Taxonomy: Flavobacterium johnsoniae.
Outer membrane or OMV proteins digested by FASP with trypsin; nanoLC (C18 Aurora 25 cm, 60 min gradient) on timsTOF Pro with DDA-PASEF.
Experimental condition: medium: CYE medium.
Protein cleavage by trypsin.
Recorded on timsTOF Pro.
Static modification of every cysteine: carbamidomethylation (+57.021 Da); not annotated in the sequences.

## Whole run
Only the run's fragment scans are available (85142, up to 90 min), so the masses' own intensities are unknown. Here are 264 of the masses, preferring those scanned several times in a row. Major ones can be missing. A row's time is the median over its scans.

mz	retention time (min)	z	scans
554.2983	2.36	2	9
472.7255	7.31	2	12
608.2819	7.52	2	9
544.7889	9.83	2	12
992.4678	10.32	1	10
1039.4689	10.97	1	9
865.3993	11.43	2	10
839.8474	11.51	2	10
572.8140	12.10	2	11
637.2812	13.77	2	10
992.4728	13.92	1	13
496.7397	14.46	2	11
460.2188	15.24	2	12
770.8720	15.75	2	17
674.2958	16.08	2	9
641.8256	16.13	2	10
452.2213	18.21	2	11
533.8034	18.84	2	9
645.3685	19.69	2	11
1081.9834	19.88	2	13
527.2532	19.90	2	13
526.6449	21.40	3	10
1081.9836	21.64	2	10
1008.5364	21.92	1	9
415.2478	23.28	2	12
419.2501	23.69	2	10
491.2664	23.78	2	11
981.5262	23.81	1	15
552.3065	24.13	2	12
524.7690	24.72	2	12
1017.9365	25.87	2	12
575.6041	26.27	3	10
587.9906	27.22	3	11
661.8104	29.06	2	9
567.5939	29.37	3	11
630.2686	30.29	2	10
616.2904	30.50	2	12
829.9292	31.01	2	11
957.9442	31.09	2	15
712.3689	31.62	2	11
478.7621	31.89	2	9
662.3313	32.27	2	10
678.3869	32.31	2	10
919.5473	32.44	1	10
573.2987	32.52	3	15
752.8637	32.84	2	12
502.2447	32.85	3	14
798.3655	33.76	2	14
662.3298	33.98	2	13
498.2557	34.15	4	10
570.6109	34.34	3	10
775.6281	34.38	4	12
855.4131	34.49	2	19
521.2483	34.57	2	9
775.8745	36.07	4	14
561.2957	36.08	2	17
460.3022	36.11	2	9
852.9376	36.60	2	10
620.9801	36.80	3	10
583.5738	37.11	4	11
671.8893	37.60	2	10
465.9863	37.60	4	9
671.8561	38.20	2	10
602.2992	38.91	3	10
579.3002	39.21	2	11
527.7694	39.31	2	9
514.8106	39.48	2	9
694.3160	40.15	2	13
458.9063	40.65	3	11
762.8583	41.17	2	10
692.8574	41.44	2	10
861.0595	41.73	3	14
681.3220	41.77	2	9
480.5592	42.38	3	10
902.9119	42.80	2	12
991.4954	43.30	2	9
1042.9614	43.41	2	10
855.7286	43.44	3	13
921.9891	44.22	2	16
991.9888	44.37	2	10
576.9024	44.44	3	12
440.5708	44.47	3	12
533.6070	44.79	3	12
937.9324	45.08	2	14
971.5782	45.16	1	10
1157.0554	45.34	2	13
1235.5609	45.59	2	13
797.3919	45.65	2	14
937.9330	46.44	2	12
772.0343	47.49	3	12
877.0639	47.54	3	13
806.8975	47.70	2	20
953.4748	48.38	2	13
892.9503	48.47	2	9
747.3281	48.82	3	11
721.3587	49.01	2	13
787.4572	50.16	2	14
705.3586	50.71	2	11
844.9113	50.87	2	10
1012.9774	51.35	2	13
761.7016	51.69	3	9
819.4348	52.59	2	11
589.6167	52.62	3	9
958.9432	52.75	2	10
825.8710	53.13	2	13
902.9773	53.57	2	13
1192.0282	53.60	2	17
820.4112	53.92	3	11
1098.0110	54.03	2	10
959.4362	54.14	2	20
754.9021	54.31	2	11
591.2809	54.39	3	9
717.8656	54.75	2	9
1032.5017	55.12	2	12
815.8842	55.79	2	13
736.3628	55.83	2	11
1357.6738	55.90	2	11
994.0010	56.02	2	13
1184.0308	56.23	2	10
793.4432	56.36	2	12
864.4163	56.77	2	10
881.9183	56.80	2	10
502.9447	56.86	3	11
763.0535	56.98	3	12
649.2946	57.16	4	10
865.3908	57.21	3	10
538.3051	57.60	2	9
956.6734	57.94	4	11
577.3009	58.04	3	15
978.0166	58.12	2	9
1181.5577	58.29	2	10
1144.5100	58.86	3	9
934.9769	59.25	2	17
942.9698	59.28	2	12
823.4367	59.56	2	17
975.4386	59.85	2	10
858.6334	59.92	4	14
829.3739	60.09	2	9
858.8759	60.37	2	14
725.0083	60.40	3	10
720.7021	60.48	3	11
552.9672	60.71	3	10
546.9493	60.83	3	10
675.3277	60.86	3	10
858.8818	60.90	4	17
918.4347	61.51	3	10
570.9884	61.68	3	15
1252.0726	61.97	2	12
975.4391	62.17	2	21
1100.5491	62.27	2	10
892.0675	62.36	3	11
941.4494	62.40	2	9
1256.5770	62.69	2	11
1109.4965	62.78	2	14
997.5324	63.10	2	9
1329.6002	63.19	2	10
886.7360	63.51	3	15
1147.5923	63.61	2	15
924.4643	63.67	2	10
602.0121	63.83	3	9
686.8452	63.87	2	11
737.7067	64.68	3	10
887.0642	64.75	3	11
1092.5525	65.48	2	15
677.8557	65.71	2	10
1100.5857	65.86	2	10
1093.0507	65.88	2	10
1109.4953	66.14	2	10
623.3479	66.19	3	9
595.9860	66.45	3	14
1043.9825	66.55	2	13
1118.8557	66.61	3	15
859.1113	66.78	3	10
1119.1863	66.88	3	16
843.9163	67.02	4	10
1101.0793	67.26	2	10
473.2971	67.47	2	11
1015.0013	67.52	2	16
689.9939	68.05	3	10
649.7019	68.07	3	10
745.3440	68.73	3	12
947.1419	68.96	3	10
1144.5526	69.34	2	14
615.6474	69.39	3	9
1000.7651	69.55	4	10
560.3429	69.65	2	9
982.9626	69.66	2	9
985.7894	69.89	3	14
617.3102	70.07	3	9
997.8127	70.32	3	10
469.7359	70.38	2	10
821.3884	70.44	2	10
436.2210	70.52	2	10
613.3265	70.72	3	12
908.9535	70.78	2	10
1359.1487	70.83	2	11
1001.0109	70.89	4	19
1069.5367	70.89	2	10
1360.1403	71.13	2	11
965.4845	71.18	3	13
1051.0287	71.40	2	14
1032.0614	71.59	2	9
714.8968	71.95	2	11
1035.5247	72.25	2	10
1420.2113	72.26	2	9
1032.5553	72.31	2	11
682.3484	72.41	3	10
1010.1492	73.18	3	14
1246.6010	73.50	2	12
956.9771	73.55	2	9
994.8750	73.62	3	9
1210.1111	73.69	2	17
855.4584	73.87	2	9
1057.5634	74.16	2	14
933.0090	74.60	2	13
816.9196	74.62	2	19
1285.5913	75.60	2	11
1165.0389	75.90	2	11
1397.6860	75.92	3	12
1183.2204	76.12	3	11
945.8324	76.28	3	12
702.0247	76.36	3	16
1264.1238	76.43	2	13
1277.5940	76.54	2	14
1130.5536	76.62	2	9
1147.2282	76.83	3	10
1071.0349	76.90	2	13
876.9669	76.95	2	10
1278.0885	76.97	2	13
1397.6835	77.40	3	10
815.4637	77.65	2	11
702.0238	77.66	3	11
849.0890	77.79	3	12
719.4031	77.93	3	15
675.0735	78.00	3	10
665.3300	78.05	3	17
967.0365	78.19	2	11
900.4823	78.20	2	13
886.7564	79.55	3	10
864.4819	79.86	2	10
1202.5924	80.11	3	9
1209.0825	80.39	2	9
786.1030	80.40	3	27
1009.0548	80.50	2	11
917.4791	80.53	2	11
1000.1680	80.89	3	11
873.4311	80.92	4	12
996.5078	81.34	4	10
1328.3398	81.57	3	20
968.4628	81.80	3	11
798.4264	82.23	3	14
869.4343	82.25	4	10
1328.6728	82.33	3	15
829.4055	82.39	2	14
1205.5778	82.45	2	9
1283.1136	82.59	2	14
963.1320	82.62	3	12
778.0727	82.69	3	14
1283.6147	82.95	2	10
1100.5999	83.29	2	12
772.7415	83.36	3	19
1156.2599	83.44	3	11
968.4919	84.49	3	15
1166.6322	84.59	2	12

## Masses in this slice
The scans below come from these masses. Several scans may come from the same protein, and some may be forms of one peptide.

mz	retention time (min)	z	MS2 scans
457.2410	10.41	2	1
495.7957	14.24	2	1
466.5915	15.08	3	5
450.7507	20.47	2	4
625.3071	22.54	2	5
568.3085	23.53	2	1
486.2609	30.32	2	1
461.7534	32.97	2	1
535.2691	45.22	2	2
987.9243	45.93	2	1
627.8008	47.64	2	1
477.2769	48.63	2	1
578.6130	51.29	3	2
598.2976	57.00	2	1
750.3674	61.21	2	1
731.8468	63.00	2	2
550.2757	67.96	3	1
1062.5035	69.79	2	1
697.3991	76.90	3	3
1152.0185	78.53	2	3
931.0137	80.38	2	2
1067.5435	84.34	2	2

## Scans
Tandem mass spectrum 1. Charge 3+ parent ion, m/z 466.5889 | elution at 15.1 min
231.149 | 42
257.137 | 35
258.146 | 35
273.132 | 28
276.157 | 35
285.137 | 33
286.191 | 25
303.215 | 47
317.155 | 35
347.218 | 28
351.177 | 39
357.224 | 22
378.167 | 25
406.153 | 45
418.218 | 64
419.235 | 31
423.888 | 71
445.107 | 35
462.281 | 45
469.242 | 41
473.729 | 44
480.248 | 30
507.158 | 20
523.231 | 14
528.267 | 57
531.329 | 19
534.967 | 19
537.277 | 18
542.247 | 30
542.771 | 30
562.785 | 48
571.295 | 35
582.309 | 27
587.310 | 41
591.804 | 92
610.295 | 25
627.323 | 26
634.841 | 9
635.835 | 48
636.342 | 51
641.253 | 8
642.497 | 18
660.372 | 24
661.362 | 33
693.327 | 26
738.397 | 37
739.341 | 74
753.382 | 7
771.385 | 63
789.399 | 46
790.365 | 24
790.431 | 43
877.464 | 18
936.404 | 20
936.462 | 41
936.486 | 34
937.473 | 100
Interpreted peaks: y2 +RK at 303.22, y4 +ID at 531.33, y5 +E at 660.37, y7 +FE at 936.49, y8^2 +H at 537.28, b4 at 462.28, b6 +FE at 738.40, y2-NH3 at 286.19, y8-H2O^2 at 528.27, PVHFEE internal at 739.34
First choice: KPVHFEEIDRK (near certain)

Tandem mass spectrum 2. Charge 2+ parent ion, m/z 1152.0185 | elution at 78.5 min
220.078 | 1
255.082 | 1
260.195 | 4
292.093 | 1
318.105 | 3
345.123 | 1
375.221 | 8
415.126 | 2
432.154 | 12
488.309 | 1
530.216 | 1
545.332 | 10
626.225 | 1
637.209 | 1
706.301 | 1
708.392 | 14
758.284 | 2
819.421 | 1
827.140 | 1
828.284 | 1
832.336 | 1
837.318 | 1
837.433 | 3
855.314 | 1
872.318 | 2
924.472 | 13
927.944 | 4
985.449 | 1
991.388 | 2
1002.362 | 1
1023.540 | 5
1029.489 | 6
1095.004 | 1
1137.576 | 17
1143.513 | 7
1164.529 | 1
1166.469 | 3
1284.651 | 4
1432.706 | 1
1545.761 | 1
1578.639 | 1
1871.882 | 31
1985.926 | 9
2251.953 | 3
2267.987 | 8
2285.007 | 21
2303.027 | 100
Interpreted peaks: y2 +LK at 260.20, y3 +D at 375.22, y4 +L at 488.31, y5 +G at 545.33, y6 +Y at 708.39, y7 +E at 837.43, y8 +S at 924.47, y9 +V at 1023.54, y10 +N at 1137.58, y11 +F at 1284.65, y13 +NF at 1545.76, y16 +PND at 1871.88, y17 +N at 1985.93, b3 +DMA at 318.11, b4 +N at 432.15, b7 +PND at 758.28, b8 +N at 872.32, b10 +FF at 1166.47, y7-H2O at 819.42, y16-NH3^2 at 927.94, b4-NH3 at 415.13, b6-NH3 at 626.23, b9-NH3 at 1002.36, b14-NH3 at 1578.64, p-NH3^2 at 1143.51, p at 2303.03
First choice: DMANPNDNFFNVSEYGLDLK (near certain)

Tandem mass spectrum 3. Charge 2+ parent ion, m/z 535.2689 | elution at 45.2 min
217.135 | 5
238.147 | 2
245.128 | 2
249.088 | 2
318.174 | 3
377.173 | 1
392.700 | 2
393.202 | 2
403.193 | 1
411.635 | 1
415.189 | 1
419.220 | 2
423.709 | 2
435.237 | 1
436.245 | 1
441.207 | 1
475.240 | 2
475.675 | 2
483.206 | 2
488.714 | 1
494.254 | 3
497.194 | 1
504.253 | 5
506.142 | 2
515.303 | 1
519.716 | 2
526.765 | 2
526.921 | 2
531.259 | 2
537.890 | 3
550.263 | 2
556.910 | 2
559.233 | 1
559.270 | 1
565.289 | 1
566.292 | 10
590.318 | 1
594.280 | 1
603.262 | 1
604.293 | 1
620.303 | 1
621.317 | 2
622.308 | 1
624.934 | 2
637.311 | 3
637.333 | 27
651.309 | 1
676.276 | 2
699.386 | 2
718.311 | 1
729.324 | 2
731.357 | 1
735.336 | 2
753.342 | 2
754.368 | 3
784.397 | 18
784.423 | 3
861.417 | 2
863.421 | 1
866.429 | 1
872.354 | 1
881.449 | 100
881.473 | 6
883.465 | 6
Interpreted peaks: y3 +GNK at 318.17, y4 +T at 419.22, y5 +F at 566.29, y6 +A at 637.33, y7 +F at 784.40, y7^2 at 392.70, y8 +P at 881.45, b5 at 504.25, b6 +F at 651.31, y6-NH3 at 620.30, p-NH3^2 at 526.77, PF internal at 245.13, SPFA internal at 403.19, y7^2 iso1 at 393.20
First choice: TSPFAFTGNK (near certain)

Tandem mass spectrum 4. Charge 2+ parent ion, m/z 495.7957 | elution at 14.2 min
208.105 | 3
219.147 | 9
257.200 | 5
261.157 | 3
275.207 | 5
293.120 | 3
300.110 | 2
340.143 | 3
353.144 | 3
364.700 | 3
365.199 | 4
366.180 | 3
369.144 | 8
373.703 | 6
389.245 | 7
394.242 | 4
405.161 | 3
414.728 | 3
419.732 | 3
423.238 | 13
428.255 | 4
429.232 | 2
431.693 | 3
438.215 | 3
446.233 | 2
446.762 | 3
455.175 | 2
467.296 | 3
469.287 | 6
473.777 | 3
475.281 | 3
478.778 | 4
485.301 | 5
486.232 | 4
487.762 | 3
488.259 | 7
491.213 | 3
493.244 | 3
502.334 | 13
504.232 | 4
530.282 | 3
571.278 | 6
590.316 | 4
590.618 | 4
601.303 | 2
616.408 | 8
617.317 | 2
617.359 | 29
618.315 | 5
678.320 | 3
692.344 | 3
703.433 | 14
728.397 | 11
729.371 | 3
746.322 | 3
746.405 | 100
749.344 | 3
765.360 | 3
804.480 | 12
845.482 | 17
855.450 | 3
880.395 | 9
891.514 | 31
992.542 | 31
Interpreted peaks: y2 +KK at 275.21, y5 +EVL at 616.41, y6 +S at 703.43, y7 +T at 804.48, y8 +S at 891.51, b5 at 504.23
First choice: VSTSEVLKK (near certain)

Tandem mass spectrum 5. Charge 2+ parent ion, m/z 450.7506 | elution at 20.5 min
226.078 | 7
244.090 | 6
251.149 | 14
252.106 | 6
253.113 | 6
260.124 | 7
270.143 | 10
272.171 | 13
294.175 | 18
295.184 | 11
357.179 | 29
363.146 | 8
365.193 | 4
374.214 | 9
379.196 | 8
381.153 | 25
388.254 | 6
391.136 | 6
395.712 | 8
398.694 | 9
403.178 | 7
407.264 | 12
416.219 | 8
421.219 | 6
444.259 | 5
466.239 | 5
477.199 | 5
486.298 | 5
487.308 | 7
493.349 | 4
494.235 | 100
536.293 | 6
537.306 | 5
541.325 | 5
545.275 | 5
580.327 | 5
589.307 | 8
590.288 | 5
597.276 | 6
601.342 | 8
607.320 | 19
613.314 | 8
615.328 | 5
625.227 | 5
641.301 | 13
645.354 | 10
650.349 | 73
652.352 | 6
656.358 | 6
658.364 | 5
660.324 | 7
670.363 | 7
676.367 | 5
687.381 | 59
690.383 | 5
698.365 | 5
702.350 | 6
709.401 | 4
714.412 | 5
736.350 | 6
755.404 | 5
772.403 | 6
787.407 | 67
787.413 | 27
Interpreted peaks: y3 +IFK at 407.26, y5 +NE at 650.35, y6 +H at 787.41, b2 +IH at 251.15, b3 +N at 365.19, b4 +E at 494.24, b5 +I at 607.32, b5-H2O at 589.31, b5-NH3 at 590.29, a4 at 466.24, NE internal at 244.09, HN internal at 252.11, HNE internal at 381.15
First choice: IHNEIFK (very likely)

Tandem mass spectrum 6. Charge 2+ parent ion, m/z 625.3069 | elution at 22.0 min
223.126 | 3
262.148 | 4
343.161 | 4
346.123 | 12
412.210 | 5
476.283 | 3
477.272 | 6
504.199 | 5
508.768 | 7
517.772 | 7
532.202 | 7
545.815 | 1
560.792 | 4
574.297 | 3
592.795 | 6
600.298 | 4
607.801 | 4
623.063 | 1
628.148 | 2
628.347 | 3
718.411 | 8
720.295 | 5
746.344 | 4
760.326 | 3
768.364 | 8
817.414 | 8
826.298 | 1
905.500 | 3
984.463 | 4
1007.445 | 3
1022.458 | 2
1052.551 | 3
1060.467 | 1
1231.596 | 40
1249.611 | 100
Interpreted peaks: y6 at 718.41, y9^2 +SEW at 560.79, b3 +ESE at 346.12, b4 +W at 532.20, p at 1249.61
First choice: ESEWKNDLTK (very likely)

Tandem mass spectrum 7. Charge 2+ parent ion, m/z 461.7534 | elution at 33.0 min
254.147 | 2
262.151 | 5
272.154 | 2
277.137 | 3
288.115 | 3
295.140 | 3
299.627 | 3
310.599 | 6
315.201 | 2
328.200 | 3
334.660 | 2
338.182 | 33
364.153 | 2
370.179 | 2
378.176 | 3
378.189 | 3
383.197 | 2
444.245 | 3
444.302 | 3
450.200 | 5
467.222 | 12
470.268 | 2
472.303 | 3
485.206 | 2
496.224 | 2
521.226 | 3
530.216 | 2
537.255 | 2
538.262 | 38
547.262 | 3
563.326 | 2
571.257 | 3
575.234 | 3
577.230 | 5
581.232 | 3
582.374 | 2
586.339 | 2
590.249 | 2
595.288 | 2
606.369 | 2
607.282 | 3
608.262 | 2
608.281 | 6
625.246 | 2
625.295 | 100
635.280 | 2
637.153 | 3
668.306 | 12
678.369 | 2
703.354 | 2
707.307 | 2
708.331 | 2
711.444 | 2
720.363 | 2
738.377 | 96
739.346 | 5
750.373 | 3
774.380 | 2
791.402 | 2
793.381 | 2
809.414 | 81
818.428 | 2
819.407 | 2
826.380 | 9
Interpreted peaks: y2 +YR at 338.18, y3 +E at 467.22, y4 +A at 538.26, y5 +S at 625.30, y6 +L at 738.38, y7 +A at 809.41, y3-NH3 at 450.20, y5-H2O at 607.28, y5-NH3 at 608.26, y6-H2O at 720.36, y7-H2O at 791.40, AEY internal at 364.15
First choice: IALSAEYR (near certain)

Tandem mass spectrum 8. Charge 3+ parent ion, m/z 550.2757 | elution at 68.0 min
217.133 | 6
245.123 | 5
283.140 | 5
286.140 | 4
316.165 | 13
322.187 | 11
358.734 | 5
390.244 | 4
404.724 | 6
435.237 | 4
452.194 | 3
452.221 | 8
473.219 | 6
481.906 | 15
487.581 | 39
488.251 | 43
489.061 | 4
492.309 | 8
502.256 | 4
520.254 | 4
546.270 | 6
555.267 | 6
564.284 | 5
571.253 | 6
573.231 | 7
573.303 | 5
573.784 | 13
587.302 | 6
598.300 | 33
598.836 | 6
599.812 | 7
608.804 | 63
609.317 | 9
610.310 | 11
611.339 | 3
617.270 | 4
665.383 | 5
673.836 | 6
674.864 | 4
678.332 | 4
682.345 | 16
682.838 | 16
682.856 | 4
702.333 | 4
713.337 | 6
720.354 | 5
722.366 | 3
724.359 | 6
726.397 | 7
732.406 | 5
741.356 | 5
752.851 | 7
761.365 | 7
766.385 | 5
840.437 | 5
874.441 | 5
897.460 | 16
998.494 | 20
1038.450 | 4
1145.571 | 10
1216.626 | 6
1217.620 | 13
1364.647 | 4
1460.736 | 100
Against scan 3, this peptide measures about 579.28 Da heavier. Shifted by that mass, divided by the ion's charge: scan 3's y3 to 897.46 (y7 here), y5 to 1145.57 (y9 here), y6 to 1216.63 (y10 here), y7^2 to 682.35 (y11^2 here), y8 to 1460.74 (y12 here).
Interpreted peaks: y2 +FR at 322.19, y4 +FE at 598.30, y5 +K at 726.40, y6 +N at 840.44, y7 +G at 897.46, y9 +FT at 1145.57, y10 +A at 1216.63, y10^2 at 608.80, y11^2 +F at 682.35, y12 +P at 1460.74, y12^3 at 487.58, b3 +TSP at 286.14, y9-H2O^2 at 564.28, y10-H2O^2 at 599.81, y11-NH3^2 at 673.84, y12-NH3^2 at 722.37, PFA internal at 316.17
First choice: TSPFAFTGNKFEFR (near certain)

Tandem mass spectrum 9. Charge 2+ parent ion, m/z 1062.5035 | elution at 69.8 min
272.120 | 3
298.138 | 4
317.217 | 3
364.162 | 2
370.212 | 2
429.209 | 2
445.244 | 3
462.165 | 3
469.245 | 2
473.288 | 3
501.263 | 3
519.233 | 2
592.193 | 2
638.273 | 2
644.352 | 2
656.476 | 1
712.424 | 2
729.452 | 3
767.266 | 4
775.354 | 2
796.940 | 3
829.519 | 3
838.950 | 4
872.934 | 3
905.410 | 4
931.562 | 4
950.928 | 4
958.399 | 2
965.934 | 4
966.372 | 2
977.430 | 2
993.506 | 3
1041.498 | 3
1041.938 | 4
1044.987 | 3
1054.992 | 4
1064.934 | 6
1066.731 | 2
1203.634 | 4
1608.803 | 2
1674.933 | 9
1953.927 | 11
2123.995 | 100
Interpreted peaks: y3 +VAK at 317.22, y7 at 729.45, y9 +TT at 931.56, y15 at 1608.80, y17^2 +NS at 905.41, y19 +GS at 1953.93, b5 at 429.21, y7-NH3 at 712.42
First choice: AVGSNSNCSNAMTTLN(+0.98)AIVAK (toss-up)

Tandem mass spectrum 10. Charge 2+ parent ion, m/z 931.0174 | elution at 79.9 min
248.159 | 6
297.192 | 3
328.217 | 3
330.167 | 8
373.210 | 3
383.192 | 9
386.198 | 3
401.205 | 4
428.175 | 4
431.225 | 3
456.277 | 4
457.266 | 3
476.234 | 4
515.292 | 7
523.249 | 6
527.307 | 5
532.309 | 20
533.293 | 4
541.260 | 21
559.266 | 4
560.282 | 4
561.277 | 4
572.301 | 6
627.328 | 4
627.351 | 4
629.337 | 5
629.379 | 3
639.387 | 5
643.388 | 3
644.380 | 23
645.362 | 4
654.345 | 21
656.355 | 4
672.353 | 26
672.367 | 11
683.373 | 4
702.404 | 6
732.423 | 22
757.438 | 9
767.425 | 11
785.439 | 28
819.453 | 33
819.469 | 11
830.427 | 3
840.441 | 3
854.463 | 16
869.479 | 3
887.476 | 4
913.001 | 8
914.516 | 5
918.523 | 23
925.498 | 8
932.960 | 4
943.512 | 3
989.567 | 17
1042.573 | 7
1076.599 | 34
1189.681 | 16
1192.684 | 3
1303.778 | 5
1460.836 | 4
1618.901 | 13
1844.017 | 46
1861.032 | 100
Interpreted peaks: y2 +TK at 248.16, y5 +GNL at 532.31, y7 +SI at 732.42, y8 +S at 819.45, y9 +V at 918.52, y10 +A at 989.57, y11 +S at 1076.60, y12 +L at 1189.68, y14^2 +TL at 702.40, y15 +G at 1460.84, y17 +SA at 1618.90, b3 +IES at 330.17, b4 +A at 401.21, b6 +GT at 559.27, b7 +L at 672.35, b8 +L at 785.44, b10 +SA at 943.51, b11 +V at 1042.57, y5-NH3 at 515.29, y16-H2O^2 at 757.44, b4-H2O at 383.19, b6-H2O at 541.26, b7-H2O at 654.35, b8-H2O at 767.43, b9-H2O at 854.46, b10-H2O at 925.50, a4 at 373.21, p at 1861.03
First choice: IESAGTLLSAVSSIGNLTK (near certain)

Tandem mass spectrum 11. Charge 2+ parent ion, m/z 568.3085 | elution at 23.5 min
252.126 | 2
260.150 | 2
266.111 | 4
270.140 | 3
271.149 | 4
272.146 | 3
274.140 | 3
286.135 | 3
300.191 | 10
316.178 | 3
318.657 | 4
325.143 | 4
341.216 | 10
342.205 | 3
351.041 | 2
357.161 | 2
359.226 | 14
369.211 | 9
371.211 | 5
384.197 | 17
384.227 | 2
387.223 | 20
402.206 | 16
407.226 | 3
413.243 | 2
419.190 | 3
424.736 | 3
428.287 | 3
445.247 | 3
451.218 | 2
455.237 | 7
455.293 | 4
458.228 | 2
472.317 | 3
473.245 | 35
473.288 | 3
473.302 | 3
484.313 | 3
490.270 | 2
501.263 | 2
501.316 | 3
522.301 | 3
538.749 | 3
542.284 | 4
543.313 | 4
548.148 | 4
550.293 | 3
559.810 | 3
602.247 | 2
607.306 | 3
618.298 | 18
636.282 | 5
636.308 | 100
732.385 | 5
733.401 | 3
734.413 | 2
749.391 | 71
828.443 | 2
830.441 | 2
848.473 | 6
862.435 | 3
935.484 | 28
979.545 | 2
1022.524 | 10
Interpreted peaks: no ion series assigned
First choice: unassigned

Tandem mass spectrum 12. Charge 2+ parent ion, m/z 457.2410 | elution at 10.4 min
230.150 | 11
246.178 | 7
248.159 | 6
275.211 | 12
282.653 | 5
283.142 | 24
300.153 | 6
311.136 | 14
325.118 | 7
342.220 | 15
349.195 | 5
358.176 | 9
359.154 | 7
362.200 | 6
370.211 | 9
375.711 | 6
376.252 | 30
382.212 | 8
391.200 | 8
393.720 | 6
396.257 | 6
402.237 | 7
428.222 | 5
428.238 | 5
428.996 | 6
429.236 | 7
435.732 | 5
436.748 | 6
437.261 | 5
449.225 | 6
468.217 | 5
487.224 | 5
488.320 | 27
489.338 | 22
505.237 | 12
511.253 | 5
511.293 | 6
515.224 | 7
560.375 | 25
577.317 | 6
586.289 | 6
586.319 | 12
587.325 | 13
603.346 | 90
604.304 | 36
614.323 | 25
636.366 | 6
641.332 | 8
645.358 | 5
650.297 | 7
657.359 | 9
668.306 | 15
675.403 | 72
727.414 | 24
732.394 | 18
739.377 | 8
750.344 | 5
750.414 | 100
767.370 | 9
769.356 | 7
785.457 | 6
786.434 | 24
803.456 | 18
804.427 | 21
Interpreted peaks: y2 +VK at 246.18, y4 +KN at 488.32, y5 +D at 603.35, y6 +F at 750.41, y6^2 at 375.71, b2 +YF at 311.14, b5 +DKN at 668.31, b6 +V at 767.37, y5-NH3 at 586.32, y6-H2O at 732.39, b5-H2O at 650.30, b6-NH3 at 750.34, a2 at 283.14, a6 at 739.38, FDK internal at 391.20, FDKN internal at 505.24
First choice: YFDKNVK (very likely)

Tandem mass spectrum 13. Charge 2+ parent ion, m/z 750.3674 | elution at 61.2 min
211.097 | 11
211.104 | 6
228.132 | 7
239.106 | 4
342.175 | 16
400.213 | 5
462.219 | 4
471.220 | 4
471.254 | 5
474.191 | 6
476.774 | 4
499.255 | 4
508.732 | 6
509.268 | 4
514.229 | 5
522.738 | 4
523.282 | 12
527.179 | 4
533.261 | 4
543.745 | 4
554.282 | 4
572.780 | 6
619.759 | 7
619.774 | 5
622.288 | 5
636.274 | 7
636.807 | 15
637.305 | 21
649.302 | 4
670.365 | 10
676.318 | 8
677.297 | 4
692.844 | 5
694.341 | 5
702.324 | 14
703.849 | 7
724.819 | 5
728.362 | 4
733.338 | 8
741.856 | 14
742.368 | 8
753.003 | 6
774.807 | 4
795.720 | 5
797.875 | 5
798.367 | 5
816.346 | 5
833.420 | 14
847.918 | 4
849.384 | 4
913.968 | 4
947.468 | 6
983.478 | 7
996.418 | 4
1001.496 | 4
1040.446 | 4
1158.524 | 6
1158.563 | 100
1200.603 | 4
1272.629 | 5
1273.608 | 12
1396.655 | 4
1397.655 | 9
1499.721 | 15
Interpreted peaks: y4 at 523.28, y5 +F at 670.37, y6 +Y at 833.42, y7 +N at 947.47, y9 +PN at 1158.56, y10^2 +N at 636.81, b2 +NL at 228.13, b3 +N at 342.18, y8-NH3^2 at 522.74, b2-NH3 at 211.10, b6-H2O at 649.30, p-NH3^2 at 741.86, y10^2 iso1 at 637.31
First choice: NLNPNNYFNVYK (near certain)

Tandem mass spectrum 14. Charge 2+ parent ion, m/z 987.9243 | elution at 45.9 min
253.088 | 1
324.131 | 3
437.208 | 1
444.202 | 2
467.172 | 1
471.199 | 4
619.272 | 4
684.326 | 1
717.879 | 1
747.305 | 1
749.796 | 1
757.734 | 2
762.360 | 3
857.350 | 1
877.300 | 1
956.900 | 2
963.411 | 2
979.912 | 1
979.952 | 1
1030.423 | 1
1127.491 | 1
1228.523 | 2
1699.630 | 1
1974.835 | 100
Interpreted peaks: y7 at 762.36, y10 +SYD at 1127.49, y11 +T at 1228.52, b2 +HD at 253.09, b3 +A at 324.13, b4 +F at 471.20, b6 +FE at 747.31, p at 1974.84
First choice: HDAFFETSYDGNESVEK (very likely)

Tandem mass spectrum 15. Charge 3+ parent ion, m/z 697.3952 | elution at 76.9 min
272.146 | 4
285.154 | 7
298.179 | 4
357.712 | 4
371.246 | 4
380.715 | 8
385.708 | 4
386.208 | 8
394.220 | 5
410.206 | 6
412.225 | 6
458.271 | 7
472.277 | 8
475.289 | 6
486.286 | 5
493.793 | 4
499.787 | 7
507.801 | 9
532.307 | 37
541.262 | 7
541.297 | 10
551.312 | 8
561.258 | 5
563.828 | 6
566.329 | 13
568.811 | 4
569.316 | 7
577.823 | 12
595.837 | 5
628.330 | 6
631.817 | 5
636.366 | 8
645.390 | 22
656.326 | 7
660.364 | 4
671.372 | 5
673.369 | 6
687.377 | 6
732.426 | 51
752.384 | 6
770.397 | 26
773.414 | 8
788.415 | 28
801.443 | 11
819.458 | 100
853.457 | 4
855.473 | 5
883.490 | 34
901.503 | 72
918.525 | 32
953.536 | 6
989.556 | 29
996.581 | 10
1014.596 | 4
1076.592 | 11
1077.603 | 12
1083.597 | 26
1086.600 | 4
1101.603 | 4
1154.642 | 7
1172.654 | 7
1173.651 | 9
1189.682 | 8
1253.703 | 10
Compared with scan 10, the neutral mass is about 229.14 Da heavier. Shared peaks include that scan's y5, y7, y8, y9, y10, y11 and y12. Moved by the same mass: scan 10's b6 to 788.42 (b8 here), b7 to 901.50 (b9 here), b8 to 1014.60 (b10 here), b10 to 1172.65 (b12 here).
Interpreted peaks: y4 at 475.29, y5 +G at 532.31, y6 +I at 645.39, y7 +S at 732.43, y8 +S at 819.46, y9 +V at 918.53, y10 +A at 989.56, y11 +S at 1076.59, y12 +L at 1189.68, b4 at 472.28, b7 +SAG at 687.38, b8 +T at 788.42, b9 +L at 901.50, b10 +L at 1014.60, b10^2 at 507.80, b11 +S at 1101.60, b11^2 at 551.31, b12 +A at 1172.65, b13^2 +V at 636.37, y7-H2O^2 at 357.71, y8-H2O at 801.44, y10-H2O^2 at 486.29, b5-H2O at 541.30, b8-H2O at 770.40, b8-H2O^2 at 385.71, b9-H2O at 883.49, b10-H2O at 996.58, b11-H2O at 1083.60, b12-H2O at 1154.64, b12-H2O^2 at 577.82, b13-H2O at 1253.70, b14-NH3^2 at 671.37, IGN internal at 285.15, y11 iso1 at 1077.60, b12 iso1 at 1173.65
First choice: TKIESAGTLLSAVSSIGNLTK (near certain)

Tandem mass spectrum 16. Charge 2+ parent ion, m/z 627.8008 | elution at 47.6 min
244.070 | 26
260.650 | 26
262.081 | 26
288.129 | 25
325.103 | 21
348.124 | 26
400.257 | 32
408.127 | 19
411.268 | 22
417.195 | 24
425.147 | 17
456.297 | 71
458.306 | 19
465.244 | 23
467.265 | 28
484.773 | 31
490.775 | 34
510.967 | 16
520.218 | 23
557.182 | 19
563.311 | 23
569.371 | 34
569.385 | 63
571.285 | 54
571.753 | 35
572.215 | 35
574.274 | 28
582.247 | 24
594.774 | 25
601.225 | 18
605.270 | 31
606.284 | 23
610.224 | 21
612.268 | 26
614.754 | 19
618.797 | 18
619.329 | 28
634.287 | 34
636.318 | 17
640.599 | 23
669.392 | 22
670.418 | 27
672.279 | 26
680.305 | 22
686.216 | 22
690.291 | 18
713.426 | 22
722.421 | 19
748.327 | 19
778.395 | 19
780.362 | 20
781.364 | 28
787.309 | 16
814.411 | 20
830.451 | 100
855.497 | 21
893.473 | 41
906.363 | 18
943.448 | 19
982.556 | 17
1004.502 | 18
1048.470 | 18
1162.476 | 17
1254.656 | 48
Interpreted peaks: y4 at 456.30, y5 +I at 569.37, y6 +T at 670.42, y7 +C at 830.45, b2 +CT at 262.08, b3 +Y at 425.15, b5 +CT at 686.22, b2-H2O at 244.07, p-H2O^2 at 618.80
First choice: CTYCTIPLAR (near certain)

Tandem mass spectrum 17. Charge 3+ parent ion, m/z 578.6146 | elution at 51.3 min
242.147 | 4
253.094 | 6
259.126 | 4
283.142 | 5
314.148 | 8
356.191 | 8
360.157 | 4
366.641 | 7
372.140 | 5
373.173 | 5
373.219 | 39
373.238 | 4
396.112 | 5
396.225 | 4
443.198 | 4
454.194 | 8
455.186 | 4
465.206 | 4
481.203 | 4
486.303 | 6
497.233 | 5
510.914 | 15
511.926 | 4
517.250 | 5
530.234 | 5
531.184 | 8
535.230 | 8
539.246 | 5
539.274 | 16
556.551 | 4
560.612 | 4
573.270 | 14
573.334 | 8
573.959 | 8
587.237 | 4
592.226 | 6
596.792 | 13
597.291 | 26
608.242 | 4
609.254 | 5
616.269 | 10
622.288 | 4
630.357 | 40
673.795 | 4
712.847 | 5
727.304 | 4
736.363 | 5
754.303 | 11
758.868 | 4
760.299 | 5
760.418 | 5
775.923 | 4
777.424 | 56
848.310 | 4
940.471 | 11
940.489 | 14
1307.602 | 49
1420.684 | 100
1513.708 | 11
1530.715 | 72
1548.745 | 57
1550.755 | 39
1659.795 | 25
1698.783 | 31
Interpreted peaks: y3 +PTR at 373.22, y4 +I at 486.30, y5 +S at 573.33, y6 +G at 630.36, y7 +F at 777.42, y8 +Y at 940.49, y9^2 +H at 539.27, y10^2 +D at 596.79, y11 +D at 1307.60, y12 +L at 1420.68, y13 +Q at 1548.75, b3 +GQQ at 314.15, y3-NH3 at 356.19, DH internal at 253.09, LDDH internal at 481.20, DDHY internal at 531.18
First choice: GQQLDDHYFGSIPTR (near certain)

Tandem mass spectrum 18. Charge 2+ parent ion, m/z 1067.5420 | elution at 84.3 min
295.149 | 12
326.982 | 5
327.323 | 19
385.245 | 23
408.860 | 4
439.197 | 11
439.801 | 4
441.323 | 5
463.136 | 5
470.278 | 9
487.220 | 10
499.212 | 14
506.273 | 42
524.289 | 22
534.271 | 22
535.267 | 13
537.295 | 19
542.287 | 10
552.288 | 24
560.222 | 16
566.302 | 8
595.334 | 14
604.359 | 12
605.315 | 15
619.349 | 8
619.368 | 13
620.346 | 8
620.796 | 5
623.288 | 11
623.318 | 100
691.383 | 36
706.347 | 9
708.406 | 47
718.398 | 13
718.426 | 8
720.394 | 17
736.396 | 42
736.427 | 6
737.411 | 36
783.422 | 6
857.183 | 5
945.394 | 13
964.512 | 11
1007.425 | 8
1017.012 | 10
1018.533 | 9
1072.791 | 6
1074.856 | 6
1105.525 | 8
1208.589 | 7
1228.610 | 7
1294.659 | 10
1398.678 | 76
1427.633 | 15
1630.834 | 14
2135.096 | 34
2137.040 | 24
Interpreted peaks: y4 at 506.27, y5 +I at 619.35, y12 at 1398.68, b4 at 439.20, b5 +I at 552.29, b6 +A at 623.32, b7 +I at 736.40, b5-H2O at 534.27, b6-H2O at 605.32, b7-H2O at 718.40, a5 at 524.29, a7 at 708.41
First choice: SFFGIAIPFGNSNYIPFSR (very likely)

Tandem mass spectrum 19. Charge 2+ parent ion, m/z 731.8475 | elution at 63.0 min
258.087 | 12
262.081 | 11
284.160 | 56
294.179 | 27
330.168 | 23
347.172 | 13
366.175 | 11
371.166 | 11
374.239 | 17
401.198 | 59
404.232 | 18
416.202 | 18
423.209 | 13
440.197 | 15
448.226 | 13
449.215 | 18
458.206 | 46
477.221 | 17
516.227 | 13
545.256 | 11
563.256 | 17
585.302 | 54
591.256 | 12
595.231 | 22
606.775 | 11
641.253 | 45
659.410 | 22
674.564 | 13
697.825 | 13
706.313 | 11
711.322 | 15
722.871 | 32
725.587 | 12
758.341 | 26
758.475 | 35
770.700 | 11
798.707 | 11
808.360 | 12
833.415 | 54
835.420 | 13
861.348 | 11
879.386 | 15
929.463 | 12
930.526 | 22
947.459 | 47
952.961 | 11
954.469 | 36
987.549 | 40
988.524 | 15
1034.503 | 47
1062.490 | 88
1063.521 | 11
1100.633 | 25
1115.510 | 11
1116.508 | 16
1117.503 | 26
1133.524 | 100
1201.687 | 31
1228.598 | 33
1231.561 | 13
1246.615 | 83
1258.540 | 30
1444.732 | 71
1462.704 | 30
Interpreted peaks: y2 +FK at 294.18, y4 +YQ at 585.30, y6 +TF at 833.42, y7 +N at 947.46, y8 +D at 1062.49, y9 +A at 1133.52, y10 +L at 1246.62, b3 +TDL at 330.17, b4 +A at 401.20, b5 +D at 516.23, y3-H2O at 404.23, y7-H2O at 929.46, y9-H2O at 1115.51, y9-NH3 at 1116.51, y10-H2O at 1228.60, b8-NH3 at 861.35
First choice: TDLADNTFYQFK (near certain)

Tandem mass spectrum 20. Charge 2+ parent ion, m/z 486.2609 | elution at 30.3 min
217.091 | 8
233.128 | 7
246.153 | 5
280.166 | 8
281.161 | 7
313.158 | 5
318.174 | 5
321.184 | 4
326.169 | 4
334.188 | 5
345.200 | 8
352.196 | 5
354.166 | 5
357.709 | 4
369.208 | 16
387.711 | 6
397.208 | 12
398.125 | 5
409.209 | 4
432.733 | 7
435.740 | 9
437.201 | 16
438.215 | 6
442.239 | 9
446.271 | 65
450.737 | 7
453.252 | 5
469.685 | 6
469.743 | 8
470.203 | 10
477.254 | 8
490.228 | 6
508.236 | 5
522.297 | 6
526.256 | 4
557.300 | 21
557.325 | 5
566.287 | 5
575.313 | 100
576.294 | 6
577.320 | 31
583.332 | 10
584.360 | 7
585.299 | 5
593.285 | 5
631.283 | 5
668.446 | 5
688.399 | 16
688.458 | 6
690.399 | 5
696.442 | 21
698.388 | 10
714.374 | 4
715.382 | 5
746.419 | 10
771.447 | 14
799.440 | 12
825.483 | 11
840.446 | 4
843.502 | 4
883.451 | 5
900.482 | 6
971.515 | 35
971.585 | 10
Interpreted peaks: y2 +AR at 246.15, y4 +IS at 446.27, y5 +E at 575.31, y6 +L at 688.40, y7 +T(-18.01) at 771.45, y8 +E at 900.48, y8^2 at 450.74, b4 at 397.21, b5 +E at 526.26, y5-H2O at 557.30, y8-NH3 at 883.45, b5-H2O at 508.24, p-H2O^2 at 477.25, p at 971.52, ET(-18.01)L internal at 326.17
First choice: AET(-18.01)LEISAR (very likely)

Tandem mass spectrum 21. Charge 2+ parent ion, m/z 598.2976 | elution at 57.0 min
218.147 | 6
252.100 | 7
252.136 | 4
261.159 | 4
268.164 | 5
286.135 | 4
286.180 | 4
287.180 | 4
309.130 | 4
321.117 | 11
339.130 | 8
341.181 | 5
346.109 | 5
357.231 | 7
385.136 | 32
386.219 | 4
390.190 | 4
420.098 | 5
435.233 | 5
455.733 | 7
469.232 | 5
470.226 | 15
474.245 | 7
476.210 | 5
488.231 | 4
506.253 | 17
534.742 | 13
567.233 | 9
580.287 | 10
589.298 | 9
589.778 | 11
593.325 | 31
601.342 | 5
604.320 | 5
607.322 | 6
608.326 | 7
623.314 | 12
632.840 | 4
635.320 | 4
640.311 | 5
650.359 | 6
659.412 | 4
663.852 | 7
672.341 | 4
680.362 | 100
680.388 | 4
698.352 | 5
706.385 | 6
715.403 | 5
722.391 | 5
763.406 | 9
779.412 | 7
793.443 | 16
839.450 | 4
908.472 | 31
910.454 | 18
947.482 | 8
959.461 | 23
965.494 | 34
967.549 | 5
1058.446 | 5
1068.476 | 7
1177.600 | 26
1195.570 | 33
Interpreted peaks: y2 +AK at 218.15, y5 +LFD at 593.33, y6 +S at 680.36, y7 +I at 793.44, y8 +D at 908.47, y9 +G at 965.49, y9-H2O at 947.48, y9-H2O^2 at 474.25, b4-H2O at 385.14, p-H2O^2 at 589.30, p-NH3^2 at 589.78, LF internal at 261.16
First choice: ETGDISLFDAK (near certain)

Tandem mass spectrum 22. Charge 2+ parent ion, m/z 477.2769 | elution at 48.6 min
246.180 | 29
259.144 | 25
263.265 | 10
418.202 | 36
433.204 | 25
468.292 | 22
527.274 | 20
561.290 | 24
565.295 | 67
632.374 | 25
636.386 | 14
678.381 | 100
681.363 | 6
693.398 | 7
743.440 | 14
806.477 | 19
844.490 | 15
Interpreted peaks: y2 +VK at 246.18, y5 +FGD at 565.30, y6 +I at 678.38, y7 +K at 806.48, b2-NH3 at 259.14
First choice: FKIFGDVK (near certain)

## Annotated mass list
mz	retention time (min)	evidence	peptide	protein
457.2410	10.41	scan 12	YFDKNVK	Glutamine synthetase, catalytic region (A5FHE2)
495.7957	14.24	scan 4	VSTSEVLKK	Cyclic-AMP phosphodiesterase (A5FKL1)
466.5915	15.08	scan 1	KPVHFEEIDRK	Glutamine synthetase, catalytic region (A5FHE2)
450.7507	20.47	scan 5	IHNEIFK	nagB
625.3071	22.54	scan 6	ESEWKNDLTK	Uncharacterized conserved protein UCP028846 (A5FGD5)
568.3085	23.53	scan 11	unknown	-
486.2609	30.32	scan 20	AET(-18.01)LEISAR	Surface antigen (A0A1M5GMC7)
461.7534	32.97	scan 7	IALSAEYR	Surface antigen (A0A1M5GMC7)
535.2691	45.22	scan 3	TSPFAFTGNK	Glutamine synthetase, catalytic region (A5FHE2)
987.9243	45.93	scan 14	HDAFFETSYDGNESVEK	Glutamine synthetase, catalytic region (A5FHE2)
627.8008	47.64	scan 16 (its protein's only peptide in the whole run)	CTYCTIPLAR	Threonylcarbamoyladenosine tRNA methylthiotransferase MtaB (A0A1M6WJM0) (rests on one peptide)
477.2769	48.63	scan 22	FKIFGDVK	Surface antigen (A0A1M5GMC7)
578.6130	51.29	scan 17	GQQLDDHYFGSIPTR	Glutamine synthetase, catalytic region (A5FHE2)
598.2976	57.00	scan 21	ETGDISLFDAK	Uncharacterized conserved protein UCP028846 (A5FGD5)
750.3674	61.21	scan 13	NLNPNNYFNVYK	Surface antigen (A0A1M5GMC7)
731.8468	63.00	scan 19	TDLADNTFYQFK	Surface antigen (A0A1M5GMC7)
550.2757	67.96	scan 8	TSPFAFTGNKFEFR	Glutamine synthetase, catalytic region (A5FHE2)
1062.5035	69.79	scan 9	AVGSNSNCSNAMTTLN(+0.98)AIVAK (uncertain)	Glutamine synthetase, catalytic region (A5FHE2), if the peptide is right
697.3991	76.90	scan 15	TKIESAGTLLSAVSSIGNLTK	Surface antigen (A0A1M5GMC7)
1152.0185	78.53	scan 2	DMANPNDNFFNVSEYGLDLK	Surface antigen (A0A1M5GMC7)
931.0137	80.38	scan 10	IESAGTLLSAVSSIGNLTK	Surface antigen (A0A1M5GMC7)
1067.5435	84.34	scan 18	SFFGIAIPFGNSNYIPFSR	Surface antigen (A0A1M5GMC7)

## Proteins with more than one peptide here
- Scans 1, 3, 8, 12, 14 and 17: 6 peptides of Glutamine synthetase, catalytic region (Fjoh_2345, A5FHE2). These scans cover residues 16-26, 101-117, 200-206, 247-261 and 461-474 of its 729 residues. Scan 9 may belong here too.
- Scans 2, 7, 10, 13, 15, 18, 19, 20 and 22: 9 peptides of Surface antigen (SAMN05444388_101477, A0A1M5GMC7). These scans cover residues 421-429, 437-456, 527-538, 623-655, 694-712 and 748-763 of its 851 residues.
- Scans 6 and 21: 2 peptides of Uncharacterized conserved protein UCP028846 (Fjoh_2716, A5FGD5). These scans cover residues 163-172 and 200-210 of its 487 residues.